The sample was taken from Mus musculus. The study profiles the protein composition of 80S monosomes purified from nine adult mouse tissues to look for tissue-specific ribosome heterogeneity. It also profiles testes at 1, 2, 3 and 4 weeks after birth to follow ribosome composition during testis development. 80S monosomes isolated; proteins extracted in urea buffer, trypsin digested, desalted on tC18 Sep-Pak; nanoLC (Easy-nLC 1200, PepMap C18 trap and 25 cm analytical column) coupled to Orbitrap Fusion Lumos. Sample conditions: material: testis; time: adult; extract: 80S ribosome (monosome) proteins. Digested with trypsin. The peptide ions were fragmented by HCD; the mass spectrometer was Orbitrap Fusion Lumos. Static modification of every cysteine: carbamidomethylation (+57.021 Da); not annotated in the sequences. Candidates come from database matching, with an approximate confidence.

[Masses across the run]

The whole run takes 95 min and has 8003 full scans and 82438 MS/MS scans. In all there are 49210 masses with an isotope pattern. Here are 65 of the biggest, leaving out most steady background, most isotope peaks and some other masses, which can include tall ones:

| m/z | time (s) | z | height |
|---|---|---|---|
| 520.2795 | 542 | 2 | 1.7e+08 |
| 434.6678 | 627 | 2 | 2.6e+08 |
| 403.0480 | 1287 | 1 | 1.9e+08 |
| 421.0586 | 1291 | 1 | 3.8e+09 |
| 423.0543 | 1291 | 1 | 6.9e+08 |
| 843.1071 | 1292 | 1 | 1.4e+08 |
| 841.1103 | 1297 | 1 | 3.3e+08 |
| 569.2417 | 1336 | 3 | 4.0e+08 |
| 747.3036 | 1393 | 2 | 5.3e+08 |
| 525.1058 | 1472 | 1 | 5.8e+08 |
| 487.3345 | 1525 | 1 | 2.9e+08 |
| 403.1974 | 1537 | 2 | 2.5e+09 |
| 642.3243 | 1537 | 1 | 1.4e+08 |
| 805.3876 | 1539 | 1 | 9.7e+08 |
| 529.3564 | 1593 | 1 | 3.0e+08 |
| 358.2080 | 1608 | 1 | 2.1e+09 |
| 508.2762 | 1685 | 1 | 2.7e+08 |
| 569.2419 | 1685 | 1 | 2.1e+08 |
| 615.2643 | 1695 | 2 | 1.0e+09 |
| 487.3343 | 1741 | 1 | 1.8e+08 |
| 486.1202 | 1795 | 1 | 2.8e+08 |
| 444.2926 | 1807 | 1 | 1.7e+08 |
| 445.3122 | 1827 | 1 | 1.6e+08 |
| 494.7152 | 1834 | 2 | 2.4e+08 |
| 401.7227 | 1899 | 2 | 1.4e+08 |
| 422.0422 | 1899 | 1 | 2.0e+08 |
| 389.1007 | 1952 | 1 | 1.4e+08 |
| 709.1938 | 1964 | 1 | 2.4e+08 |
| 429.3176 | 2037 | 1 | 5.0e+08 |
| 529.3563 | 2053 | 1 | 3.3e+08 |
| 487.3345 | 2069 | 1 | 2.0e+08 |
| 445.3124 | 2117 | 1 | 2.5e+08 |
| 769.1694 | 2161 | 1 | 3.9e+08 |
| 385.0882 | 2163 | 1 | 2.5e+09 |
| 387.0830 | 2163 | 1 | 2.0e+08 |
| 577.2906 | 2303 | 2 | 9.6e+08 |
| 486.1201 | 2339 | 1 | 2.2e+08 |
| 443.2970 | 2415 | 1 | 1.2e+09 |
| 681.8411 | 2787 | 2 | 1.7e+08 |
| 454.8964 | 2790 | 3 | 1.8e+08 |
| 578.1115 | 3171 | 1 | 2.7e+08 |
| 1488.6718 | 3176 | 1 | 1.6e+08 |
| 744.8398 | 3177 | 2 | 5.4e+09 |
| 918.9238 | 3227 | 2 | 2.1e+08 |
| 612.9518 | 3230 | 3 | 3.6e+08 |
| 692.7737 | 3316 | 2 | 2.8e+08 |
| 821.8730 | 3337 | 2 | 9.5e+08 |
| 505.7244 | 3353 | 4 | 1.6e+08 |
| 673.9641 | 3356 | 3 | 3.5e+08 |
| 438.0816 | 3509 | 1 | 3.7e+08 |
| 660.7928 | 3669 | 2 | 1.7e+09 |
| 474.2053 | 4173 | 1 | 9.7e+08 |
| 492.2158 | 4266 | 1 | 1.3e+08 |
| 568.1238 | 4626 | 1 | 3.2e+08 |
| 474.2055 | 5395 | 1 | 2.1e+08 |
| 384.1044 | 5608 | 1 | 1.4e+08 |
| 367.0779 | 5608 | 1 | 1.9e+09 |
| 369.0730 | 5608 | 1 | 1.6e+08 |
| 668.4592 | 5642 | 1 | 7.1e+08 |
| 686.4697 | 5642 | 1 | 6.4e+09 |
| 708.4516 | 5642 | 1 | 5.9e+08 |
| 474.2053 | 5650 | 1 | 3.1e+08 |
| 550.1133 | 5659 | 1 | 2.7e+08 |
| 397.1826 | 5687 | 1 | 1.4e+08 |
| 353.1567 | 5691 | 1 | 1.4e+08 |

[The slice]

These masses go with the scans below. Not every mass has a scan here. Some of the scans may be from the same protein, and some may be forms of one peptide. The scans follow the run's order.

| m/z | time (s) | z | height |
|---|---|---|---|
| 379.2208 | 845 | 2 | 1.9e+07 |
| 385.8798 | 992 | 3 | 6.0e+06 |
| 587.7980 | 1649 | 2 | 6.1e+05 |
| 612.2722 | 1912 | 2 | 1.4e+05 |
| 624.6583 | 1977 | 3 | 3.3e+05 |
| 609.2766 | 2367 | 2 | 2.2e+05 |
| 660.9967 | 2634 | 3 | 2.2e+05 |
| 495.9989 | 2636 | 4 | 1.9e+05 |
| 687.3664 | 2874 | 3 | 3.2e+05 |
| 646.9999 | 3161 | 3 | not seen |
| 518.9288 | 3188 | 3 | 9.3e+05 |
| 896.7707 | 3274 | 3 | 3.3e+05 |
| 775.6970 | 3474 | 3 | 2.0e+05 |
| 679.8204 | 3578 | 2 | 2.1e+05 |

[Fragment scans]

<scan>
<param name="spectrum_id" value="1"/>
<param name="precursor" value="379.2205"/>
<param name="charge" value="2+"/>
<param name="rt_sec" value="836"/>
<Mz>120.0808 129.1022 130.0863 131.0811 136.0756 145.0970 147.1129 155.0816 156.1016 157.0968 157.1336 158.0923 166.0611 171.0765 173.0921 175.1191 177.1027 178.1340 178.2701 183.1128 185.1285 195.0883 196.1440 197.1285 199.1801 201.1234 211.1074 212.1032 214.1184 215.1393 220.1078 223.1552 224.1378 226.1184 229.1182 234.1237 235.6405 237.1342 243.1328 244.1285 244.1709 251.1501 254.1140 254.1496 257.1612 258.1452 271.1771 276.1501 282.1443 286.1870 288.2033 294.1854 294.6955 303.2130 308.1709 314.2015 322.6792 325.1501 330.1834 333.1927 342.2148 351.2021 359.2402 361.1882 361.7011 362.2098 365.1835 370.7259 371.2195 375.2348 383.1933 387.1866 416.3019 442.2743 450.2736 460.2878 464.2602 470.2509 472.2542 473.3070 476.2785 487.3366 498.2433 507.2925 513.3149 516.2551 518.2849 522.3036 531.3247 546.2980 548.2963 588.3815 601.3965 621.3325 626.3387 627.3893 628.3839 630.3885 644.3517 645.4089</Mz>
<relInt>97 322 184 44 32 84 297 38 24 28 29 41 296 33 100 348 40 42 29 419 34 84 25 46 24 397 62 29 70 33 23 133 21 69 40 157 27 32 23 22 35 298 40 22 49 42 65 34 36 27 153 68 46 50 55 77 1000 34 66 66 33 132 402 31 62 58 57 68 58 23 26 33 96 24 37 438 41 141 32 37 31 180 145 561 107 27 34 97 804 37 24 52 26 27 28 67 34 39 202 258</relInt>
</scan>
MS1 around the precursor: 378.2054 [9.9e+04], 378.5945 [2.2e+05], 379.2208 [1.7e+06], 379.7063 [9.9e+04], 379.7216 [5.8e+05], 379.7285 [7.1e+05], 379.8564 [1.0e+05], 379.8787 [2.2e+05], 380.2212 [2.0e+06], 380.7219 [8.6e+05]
Identified fragments: 147.1129 is y1 +K; 351.2021 is y3 +GF; 450.2736 is y4 +V; 507.2925 is y5 +G; 254.1496 is y5 2+; 644.3517 is y6 +H; 322.6792 is y6 2+; 251.1501 is b2 +IH; 308.1709 is b3 +G; 464.2602 is b5 +VG; 129.1022 is y1-H2O; 130.0863 is y1-NH3; 333.1927 is y3-H2O; 223.1552 is a2; 214.1184 is int. GVG; 361.1882 is int. GVGF; 120.0808 is F immonium
Sequence: IHGVGFK
Confidence in the match: 0.99
Protein: Large ribosomal subunit protein eL31 (Rpl31, P62900)

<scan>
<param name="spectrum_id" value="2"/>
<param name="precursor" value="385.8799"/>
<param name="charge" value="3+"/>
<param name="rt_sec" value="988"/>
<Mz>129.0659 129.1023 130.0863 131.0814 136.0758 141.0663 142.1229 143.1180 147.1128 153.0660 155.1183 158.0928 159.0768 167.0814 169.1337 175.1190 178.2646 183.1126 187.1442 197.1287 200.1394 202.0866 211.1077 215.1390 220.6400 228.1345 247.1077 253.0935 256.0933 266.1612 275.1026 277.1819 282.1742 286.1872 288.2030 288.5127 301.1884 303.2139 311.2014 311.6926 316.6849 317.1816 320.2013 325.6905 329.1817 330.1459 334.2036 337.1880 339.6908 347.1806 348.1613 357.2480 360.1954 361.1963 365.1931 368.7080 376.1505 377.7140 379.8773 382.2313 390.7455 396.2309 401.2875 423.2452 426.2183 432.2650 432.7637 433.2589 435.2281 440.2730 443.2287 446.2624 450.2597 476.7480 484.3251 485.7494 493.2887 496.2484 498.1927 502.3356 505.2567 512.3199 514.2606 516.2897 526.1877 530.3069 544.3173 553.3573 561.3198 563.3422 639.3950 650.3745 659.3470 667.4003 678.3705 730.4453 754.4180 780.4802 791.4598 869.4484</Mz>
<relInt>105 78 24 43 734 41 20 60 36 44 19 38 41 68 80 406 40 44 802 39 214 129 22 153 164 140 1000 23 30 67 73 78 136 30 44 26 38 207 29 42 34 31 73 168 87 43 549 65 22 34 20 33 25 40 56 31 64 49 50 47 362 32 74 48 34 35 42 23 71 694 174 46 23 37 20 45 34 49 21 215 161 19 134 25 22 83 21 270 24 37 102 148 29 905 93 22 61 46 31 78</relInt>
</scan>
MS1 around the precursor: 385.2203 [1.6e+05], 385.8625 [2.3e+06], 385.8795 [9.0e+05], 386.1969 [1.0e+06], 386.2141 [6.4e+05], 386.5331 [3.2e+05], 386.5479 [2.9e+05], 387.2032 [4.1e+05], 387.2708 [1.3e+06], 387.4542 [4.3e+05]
Identified fragments: 175.1190 is y1 +R; 303.2139 is y2 +K; 440.2730 is y3 +H; 220.6400 is y3 2+; 553.3573 is y4 +I; 277.1819 is y4 2+; 667.4003 is y5 +N; 334.2036 is y5 2+; 780.4802 is y6 +I; 390.7455 is y6 2+; 432.2650 is y7 2+ +T[Dehydrated]; 288.5127 is y7 3+; 376.1505 is b3 +EYT[Dehydrated]; 158.0928 is y1-NH3; 286.1872 is y2-NH3; 423.2452 is y3-NH3; 650.3745 is y5-NH3; 325.6905 is y5-NH3 2+; 382.2313 is y6-NH3 2+; 275.1026 is b2-H2O; 379.8773 is precursor-H2O 3+; 169.1337 is int. T[Dehydrated]I-CO; 197.1287 is int. T[Dehydrated]I; 200.1394 is int. IN-CO; 228.1345 is int. IN; 247.1077 is int. YT[Dehydrated]; 266.1612 is int. HK; 365.1931 is int. NIH; 493.2887 is int. NIHK; 136.0758 is Y immonium
Sequence: EYT[Dehydrated]INIHKR
Confidence in the match: 0.85
Protein: Large ribosomal subunit protein eL31 (Rpl31, P62900)

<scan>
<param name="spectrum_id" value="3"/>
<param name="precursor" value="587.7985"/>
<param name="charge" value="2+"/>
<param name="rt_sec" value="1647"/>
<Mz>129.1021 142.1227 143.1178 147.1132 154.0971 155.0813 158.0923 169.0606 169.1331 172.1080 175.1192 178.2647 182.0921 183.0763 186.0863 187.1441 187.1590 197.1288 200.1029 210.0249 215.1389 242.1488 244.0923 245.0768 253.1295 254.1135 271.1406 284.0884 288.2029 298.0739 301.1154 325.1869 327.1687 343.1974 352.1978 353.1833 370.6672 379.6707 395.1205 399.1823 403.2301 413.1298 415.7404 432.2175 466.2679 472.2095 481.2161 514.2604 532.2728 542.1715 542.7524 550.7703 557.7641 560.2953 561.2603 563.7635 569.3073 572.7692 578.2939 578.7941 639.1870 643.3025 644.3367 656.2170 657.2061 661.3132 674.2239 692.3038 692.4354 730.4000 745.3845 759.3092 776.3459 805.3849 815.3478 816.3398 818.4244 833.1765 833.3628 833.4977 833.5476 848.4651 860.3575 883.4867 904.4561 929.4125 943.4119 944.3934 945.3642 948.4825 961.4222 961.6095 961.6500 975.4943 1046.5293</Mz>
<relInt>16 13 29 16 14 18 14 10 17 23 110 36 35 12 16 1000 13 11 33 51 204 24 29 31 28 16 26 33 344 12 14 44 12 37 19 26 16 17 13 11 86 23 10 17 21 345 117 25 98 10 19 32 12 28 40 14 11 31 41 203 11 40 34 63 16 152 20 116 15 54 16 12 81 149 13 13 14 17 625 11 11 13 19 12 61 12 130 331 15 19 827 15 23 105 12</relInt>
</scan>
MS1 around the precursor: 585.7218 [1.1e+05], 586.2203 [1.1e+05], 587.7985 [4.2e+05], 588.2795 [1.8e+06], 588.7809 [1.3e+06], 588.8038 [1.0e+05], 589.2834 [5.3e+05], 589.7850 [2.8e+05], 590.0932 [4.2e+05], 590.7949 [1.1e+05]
Identified fragments: 175.1192 is y1 +R; 432.2175 is y3 +QE; 561.2603 is y4 +E; 692.3038 is y5 +M; 805.3849 is y6 +L; 904.4561 is y7 +V; 975.4943 is y8 +A; 1046.5293 is y9 +A; 200.1029 is b2 +QA; 271.1406 is b3 +A; 158.0923 is y1-NH3; 182.0921 is b2-H2O; 183.0763 is b2-NH3; 253.1295 is b3-H2O; 254.1135 is b3-NH3; 352.1978 is b4-H2O; 353.1833 is b4-NH3; 466.2679 is b5-NH3; 172.1080 is a2; 578.7941 is precursor-H2O 2+
Sequence: QAAVLMEQER
Confidence in the match: 0.99
Protein: Splicing factor 3B subunit 2 (Sf3b2, Q3UJB0)
Probably mixed in: TIQGDEEDLR (2+), giving 215.1389 is b2; 288.2029 is y2; 343.1974 is b3; 403.2301 is y3; 532.2728 is y4; 661.3132 is y5; 776.3459 is y6; 833.3628 is y7; 961.4222 is y8

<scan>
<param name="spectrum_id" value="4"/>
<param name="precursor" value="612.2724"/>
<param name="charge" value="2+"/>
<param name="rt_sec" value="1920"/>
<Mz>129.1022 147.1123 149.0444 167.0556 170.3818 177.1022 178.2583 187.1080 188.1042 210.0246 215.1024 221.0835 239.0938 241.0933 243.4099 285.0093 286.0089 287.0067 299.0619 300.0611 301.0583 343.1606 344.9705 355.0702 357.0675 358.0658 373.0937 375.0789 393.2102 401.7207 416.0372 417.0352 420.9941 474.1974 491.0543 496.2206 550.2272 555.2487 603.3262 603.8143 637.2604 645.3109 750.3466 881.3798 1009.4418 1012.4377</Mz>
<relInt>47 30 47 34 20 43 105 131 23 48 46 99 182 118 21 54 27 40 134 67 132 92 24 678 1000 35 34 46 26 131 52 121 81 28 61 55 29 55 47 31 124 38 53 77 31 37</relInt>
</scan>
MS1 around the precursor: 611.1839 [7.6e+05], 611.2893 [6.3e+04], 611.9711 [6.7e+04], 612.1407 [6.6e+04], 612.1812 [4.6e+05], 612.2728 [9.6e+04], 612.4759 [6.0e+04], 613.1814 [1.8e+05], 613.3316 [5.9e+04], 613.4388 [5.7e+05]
Identified fragments: 147.1123 is y1 +K; 550.2272 is y5; 637.2604 is y6 +S; 750.3466 is y7 +I; 881.3798 is y8 +M; 1009.4418 is y9 +Q; 215.1024 is b2 +DV; 343.1606 is b3 +Q; 474.1974 is b4 +M; 129.1022 is y1-H2O; 496.2206 is y9-H2O 2+; 187.1080 is a2
Sequence: DVQMISCGADK
Confidence in the match: 0.99
Protein: WD repeat-containing protein 62 (Wdr62, Q3U3T8)

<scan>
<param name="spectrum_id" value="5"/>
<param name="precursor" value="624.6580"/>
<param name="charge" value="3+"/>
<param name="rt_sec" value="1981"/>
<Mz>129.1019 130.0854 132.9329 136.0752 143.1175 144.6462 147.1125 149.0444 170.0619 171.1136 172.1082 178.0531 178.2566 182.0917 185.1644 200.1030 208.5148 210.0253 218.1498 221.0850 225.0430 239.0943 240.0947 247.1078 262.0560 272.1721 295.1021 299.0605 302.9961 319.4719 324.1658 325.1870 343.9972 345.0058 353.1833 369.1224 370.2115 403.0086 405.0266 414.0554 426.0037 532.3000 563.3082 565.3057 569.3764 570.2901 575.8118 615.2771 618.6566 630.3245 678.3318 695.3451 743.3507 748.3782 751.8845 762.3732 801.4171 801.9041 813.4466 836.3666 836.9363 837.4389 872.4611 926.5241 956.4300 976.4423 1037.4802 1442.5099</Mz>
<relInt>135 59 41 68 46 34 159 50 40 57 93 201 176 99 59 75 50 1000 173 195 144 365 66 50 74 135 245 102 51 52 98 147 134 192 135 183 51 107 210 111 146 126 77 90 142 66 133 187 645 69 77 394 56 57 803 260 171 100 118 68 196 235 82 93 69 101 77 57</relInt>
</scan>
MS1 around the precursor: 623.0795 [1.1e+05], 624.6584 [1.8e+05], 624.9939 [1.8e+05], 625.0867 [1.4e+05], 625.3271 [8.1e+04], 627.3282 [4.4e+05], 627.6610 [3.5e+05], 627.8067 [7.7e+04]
Identified fragments: 147.1125 is y1 +K; 218.1498 is y2 +A; 565.3057 is y9 2+; 695.3451 is y11 2+ +ME; 751.8845 is y12 2+ +L; 801.4171 is y13 2+ +V; 836.9363 is y14 2+ +A; 872.4611 is y15 2+ +A; 200.1030 is b2 +QA; 370.2115 is b4 +AV; 129.1019 is y1-H2O; 130.0854 is y1-NH3; 182.0917 is b2-H2O; 353.1833 is b4-NH3; 762.3732 is b13-H2O 2+; 172.1082 is a2; 618.6566 is precursor-H2O 3+; 837.4389 is y14 2+ iso1
Sequence: QAAVLMEQERQQEIAK
Confidence in the match: 0.99
Protein: Splicing factor 3B subunit 2 (Sf3b2, Q3UJB0)

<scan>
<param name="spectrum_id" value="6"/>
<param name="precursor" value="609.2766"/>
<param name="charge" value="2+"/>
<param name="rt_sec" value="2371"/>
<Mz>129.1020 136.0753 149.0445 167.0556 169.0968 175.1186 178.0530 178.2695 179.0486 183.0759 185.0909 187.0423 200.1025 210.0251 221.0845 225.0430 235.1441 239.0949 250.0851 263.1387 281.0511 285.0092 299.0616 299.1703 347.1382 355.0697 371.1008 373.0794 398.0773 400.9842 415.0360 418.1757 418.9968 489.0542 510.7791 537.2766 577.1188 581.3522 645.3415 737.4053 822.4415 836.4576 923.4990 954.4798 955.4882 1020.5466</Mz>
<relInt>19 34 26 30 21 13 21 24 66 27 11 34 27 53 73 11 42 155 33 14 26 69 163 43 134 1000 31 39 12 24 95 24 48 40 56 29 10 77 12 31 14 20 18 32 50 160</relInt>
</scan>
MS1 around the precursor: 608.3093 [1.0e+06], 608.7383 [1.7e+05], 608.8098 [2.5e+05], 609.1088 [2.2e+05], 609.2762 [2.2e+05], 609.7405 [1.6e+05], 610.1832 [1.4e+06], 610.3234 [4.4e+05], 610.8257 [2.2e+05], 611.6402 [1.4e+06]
Identified fragments: 179.0486 is y1 +C; 250.0851 is y2 +A; 347.1382 is y3 +P; 418.1757 is y4 +A; 299.1703 is b3 +GLQ
Sequence: GLQVEGSEAPAC
Confidence in the match: 0.90
Protein: Thimet oligopeptidase (Thop1, Q8C1A5)

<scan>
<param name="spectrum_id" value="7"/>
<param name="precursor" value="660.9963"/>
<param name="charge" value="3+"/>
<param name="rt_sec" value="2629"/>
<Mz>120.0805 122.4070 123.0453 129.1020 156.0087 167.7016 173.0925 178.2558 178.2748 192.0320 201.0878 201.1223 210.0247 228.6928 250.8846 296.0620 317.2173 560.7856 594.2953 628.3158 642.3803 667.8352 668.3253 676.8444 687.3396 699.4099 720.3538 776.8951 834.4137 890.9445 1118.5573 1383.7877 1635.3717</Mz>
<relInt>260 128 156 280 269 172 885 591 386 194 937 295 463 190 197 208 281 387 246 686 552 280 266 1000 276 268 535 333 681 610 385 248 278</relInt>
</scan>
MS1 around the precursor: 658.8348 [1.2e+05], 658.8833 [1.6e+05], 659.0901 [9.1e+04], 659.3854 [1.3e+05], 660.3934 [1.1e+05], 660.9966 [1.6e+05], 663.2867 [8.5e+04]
Identified fragments: 687.3396 is y7; 834.4137 is y8 +F; 1118.5573 is y12; 628.3158 is y13 2+ +H; 676.8444 is y14 2+ +P; 720.3538 is y15 2+ +S; 776.8951 is y16 2+ +L; 890.9445 is y18 2+ +LD; 201.0878 is b2 +AE; 129.1020 is y1-H2O; 667.8352 is y14-H2O 2+; 668.3253 is y14-NH3 2+; 173.0925 is a2; 201.1223 is int. LS; 120.0805 is F immonium
Sequence: AELDLSPHGGGLFHGSSATK
Confidence in the match: 0.90
Protein: Intercellular adhesion molecule 1 (Tcam1, Q99NB3)

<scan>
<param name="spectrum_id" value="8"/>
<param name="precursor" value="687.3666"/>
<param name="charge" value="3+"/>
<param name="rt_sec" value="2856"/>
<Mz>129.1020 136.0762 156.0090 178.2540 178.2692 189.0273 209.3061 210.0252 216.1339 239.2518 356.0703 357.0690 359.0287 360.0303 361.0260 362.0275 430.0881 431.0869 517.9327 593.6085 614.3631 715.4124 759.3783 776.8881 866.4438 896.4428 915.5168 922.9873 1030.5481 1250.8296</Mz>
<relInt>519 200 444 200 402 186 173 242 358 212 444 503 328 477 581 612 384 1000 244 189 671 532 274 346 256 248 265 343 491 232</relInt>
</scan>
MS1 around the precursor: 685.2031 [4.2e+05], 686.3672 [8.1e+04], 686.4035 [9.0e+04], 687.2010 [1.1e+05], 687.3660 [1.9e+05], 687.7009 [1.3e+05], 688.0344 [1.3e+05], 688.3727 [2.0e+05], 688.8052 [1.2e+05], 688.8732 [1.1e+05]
Identified fragments: 614.3631 is y5; 915.5168 is y8 +SIT; 759.3783 is y14 2+; 866.4438 is y16 2+ +TL; 922.9873 is y17 2+ +L; 216.1339 is b2 +SK; 1030.5481 is b10
Sequence: SKLTLDGDTVDSITPDKVR
Confidence in the match: 0.90
Protein: Phospholipase DDHD1 (Ddhd1, Q80YA3)

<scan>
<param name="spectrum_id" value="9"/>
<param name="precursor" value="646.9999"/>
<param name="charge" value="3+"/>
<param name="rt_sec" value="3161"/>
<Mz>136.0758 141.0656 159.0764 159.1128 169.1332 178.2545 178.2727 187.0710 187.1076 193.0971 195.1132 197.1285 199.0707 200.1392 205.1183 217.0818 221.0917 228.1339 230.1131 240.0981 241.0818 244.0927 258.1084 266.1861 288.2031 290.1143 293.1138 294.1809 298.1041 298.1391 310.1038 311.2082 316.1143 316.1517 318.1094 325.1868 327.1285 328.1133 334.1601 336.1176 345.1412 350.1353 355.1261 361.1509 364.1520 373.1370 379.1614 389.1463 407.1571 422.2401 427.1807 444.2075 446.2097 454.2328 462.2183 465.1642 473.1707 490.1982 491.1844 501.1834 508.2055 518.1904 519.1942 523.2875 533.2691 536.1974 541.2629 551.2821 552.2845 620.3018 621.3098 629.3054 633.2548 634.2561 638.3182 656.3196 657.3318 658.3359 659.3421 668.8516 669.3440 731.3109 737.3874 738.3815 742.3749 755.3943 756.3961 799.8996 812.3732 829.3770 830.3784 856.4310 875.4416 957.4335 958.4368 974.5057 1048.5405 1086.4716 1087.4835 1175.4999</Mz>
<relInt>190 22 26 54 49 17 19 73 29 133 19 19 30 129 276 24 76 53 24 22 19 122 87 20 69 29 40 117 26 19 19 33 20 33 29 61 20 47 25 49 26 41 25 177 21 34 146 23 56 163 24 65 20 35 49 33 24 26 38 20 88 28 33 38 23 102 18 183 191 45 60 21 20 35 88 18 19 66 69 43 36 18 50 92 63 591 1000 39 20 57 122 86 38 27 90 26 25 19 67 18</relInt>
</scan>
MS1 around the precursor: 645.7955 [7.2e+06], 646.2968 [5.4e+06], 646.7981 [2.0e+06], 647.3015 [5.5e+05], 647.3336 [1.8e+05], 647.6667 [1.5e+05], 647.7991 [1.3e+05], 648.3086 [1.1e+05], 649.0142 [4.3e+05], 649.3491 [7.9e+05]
Identified fragments: 288.2031 is y2 +IR; 875.4416 is y7; 974.5057 is y8 +V; 668.8516 is y11 2+ +PQH; 742.3749 is y12 2+ +F; 799.8996 is y13 2+ +D; 856.4310 is y14 2+ +L; 228.1339 is b2 +NI; 200.1392 is a2
Sequence: NILDFPQHVSPCKDIR
Confidence in the match: 0.90
Protein: Thimet oligopeptidase (Thop1, Q8C1A5)
Probably mixed in: ADGYEPPVQESV (2+), giving 187.0710 is b2; 205.1183 is y2; 244.0927 is b3; 334.1601 is y3; 407.1571 is b4; 462.2183 is y4; 536.1974 is b5; 633.2548 is b6; 658.3359 is y6; 755.3943 is y7; 829.3770 is b8; 957.4335 is b9; 1086.4716 is b10

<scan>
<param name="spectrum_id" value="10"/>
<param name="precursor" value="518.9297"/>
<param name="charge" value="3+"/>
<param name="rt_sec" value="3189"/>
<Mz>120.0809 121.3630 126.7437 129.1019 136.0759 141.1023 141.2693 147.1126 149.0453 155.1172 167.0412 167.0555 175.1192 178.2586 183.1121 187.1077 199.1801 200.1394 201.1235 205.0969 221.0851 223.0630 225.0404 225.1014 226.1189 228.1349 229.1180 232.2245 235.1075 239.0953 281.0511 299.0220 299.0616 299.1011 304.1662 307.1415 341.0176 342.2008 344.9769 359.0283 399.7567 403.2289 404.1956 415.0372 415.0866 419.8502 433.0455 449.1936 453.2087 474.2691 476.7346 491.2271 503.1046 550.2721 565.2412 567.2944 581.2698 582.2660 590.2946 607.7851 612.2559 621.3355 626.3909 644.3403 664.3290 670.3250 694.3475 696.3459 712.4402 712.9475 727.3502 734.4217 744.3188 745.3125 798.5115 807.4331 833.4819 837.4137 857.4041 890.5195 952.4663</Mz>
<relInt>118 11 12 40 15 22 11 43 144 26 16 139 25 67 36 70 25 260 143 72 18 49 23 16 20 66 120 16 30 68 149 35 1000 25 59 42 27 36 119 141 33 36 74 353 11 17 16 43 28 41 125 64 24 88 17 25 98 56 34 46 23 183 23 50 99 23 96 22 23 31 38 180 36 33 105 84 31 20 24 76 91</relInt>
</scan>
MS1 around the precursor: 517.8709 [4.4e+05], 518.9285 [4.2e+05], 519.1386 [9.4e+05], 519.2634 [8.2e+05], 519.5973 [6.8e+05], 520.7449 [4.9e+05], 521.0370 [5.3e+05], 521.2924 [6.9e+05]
Against scan 9, this peptide measures about 384.21 Da lighter. Shared peaks include scan 9's b2. Shifted by that mass, divided by the ion's charge: that scan's y7 to 491.2271 (y4 here), y8 to 590.2946 (y5 here), y11 2+ to 476.7346 (y8 2+ here), y12 2+ to 550.2721 (y9 2+ here), y13 2+ to 607.7851 (y10 2+ here).
Identified fragments: 147.1126 is y1 +K; 307.1415 is y2 +C; 404.1956 is y3 +P; 491.2271 is y4 +S; 590.2946 is y5 +V; 727.3502 is y6 +H; 952.4663 is y8 +PQ; 476.7346 is y8 2+; 550.2721 is y9 2+ +F; 607.7851 is y10 2+ +D; 664.3290 is y11 2+ +L; 228.1349 is b2 +NI; 129.1019 is y1-H2O; 837.4137 is y7-H2O; 567.2944 is b10-H2O 2+; 200.1394 is a2; 120.0809 is F immonium
Sequence: NILDFPQHVSPCK
Confidence in the match: 0.99
Protein: Thimet oligopeptidase (Thop1, Q8C1A5)
Probably mixed in: DILIQYDR (2+), giving 175.1192 is y1; 229.1180 is b2; 342.2008 is b3; 453.2087 is y3; 581.2698 is y4; 694.3475 is y5; 807.4331 is y6

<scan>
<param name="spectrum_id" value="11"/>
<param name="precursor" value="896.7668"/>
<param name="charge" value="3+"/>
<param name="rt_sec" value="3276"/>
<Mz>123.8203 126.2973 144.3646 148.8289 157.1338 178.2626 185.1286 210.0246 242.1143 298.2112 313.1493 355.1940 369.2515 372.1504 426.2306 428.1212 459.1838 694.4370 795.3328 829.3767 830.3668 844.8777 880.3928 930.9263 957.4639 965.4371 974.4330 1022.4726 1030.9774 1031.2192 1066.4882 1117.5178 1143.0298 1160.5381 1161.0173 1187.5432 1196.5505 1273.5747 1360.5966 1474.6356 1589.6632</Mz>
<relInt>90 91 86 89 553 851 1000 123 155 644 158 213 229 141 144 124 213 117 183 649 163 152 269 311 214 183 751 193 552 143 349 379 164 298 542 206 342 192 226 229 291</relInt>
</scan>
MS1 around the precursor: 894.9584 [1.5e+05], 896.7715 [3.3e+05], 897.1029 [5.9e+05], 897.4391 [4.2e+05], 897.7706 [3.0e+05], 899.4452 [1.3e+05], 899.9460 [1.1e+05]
Identified fragments: 372.1504 is y3 +HSE; 459.1838 is y4 +S; 829.3767 is y8; 957.4639 is y9 +K; 1273.5747 is y13; 1360.5966 is y14 +S; 1474.6356 is y15 +N; 1589.6632 is y16 +D; 795.3328 is y16 2+; 844.8777 is y17 2+ +V; 880.3928 is y18 2+ +A; 930.9263 is y19 2+ +T; 974.4330 is y20 2+ +S; 1030.9774 is y21 2+ +I; 1066.4882 is y22 2+ +A; 1160.5381 is y24 2+ +ST; 185.1286 is b2 +AL; 298.2112 is b3 +L; 369.2515 is b4 +A; 965.4371 is y20-H2O 2+; 1022.4726 is y21-NH3 2+; 1187.5432 is y25-NH3 2+; 157.1338 is a2
Sequence: ALLASTAISTAVDNSGSGDKPSSVSHSE
Confidence in the match: 0.99
Protein: MAGE family member A13 (Magea13, Q99PA7)

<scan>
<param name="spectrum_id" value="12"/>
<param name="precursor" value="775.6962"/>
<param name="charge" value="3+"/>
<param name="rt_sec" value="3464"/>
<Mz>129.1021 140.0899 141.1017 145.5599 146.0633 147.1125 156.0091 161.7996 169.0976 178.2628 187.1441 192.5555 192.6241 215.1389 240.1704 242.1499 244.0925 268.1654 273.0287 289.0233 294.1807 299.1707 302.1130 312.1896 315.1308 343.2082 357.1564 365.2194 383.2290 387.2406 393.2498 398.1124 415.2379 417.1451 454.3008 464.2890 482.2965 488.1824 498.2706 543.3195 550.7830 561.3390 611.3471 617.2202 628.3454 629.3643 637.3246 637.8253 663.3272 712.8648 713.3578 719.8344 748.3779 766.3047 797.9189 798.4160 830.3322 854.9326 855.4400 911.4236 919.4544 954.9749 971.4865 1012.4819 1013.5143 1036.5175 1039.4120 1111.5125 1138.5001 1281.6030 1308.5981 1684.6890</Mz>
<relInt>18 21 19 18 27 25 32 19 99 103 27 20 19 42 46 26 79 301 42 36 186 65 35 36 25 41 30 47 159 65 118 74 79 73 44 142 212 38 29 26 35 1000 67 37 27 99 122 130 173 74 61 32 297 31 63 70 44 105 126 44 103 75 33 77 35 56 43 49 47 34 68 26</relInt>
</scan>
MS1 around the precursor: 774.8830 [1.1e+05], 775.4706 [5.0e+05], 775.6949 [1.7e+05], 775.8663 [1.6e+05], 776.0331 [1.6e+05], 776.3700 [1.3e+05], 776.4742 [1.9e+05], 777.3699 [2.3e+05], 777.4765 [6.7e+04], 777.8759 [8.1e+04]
Identified fragments: 343.2082 is y3 +PAR; 663.3272 is y12 2+; 712.8648 is y13 2+ +V; 748.3779 is y14 2+ +A; 797.9189 is y15 2+ +V; 854.9326 is y16 2+ +N; 919.4544 is y17 2+ +E; 954.9749 is y18 2+ +A; 1012.4819 is y19 2+ +D; 302.1130 is b2 +[Acetyl]-MQ; 417.1451 is b3 +D; 488.1824 is b4 +A; 617.2202 is b5 +E; 830.3322 is b7 +NV; 1308.5981 is y12-NH3; 146.0633 is a1; 268.1654 is int. AVP; 315.1308 is int. QDA; 798.4160 is y15 2+ iso1; 855.4400 is y16 2+ iso1
Sequence: [Acetyl]-MQDAENVAVPEAAEERAEPAR
Confidence in the match: 0.90
Protein: Eukaryotic translation initiation factor 3 subunit B (Eif3b, Q8JZQ9)

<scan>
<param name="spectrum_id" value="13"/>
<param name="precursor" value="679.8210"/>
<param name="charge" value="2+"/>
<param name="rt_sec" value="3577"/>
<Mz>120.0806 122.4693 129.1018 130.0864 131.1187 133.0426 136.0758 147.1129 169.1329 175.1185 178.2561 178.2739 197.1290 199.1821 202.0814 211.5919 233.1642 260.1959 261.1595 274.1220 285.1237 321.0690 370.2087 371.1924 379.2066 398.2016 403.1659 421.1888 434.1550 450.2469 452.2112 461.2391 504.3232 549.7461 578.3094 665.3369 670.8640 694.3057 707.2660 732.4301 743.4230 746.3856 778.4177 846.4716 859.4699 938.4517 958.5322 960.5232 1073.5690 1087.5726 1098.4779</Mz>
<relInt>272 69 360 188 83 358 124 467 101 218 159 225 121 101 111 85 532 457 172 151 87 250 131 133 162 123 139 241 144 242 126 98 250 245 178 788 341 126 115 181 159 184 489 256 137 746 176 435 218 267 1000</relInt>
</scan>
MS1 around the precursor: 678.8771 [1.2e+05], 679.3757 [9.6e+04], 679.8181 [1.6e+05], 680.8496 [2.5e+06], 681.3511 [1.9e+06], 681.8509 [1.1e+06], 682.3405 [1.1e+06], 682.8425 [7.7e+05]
Identified fragments: 175.1185 is y1 +R; 379.2066 is y3 +GF; 450.2469 is y4 +A; 578.3094 is y5 +Q; 665.3369 is y6 +S; 778.4177 is y7 +L; 938.4517 is y8 +C; 1098.4779 is y9 +C; 549.7461 is y9 2+; 261.1595 is b2 +FL; 421.1888 is b3 +C; 694.3057 is b5 +CL; 233.1642 is a2; 274.1220 is int. LC; 321.0690 is int. CC; 434.1550 is int. LCC; 120.0806 is F immonium; 133.0426 is C(cam) immonium
Sequence: FLCCLSQAGFR
Confidence in the match: 0.99
Protein: tRNA (guanine(27)-N(2))-dimethyltransferase (Trmt1l, A2RSY6)

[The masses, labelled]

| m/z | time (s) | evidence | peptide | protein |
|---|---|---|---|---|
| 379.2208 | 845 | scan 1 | IHGVGFK | Rpl31 |
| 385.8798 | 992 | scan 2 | EYT[Dehydrated]INIHKR | Rpl31 |
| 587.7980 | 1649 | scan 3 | QAAVLMEQER | Sf3b2 |
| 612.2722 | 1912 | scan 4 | DVQMISCGADK | Wdr62 |
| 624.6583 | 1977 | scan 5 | QAAVLMEQERQQEIAK | Sf3b2 |
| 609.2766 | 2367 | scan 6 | GLQVEGSEAPAC | Thop1 |
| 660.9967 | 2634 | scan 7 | AELDLSPHGGGLFHGSSATK | Tcam1 |
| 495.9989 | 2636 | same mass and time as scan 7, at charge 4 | AELDLSPHGGGLFHGSSATK | Tcam1 |
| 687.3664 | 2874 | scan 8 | SKLTLDGDTVDSITPDKVR | Ddhd1 |
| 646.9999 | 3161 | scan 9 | NILDFPQHVSPCKDIR | Thop1 |
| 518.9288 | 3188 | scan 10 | NILDFPQHVSPCK | Thop1 |
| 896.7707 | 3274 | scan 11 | ALLASTAISTAVDNSGSGDKPSSVSHSE | Magea13 |
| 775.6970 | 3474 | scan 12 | [Acetyl]-MQDAENVAVPEAAEERAEPAR | Eif3b |
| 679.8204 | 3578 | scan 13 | FLCCLSQAGFR | Trmt1l |

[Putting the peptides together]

- Scans 1 and 2: 2 peptides of Large ribosomal subunit protein eL31 (Rpl31, P62900). These scans cover residues 24-39 of its 125 residues.
- Scans 3 and 5: 2 peptides of Splicing factor 3B subunit 2 (Sf3b2, Q3UJB0). These scans cover residues 166-181 of its 878 residues.
- Scans 6, 9 and 10: 3 peptides of Thimet oligopeptidase (Thop1, Q8C1A5). These scans cover residues 80-95 and 676-687 of its 687 residues.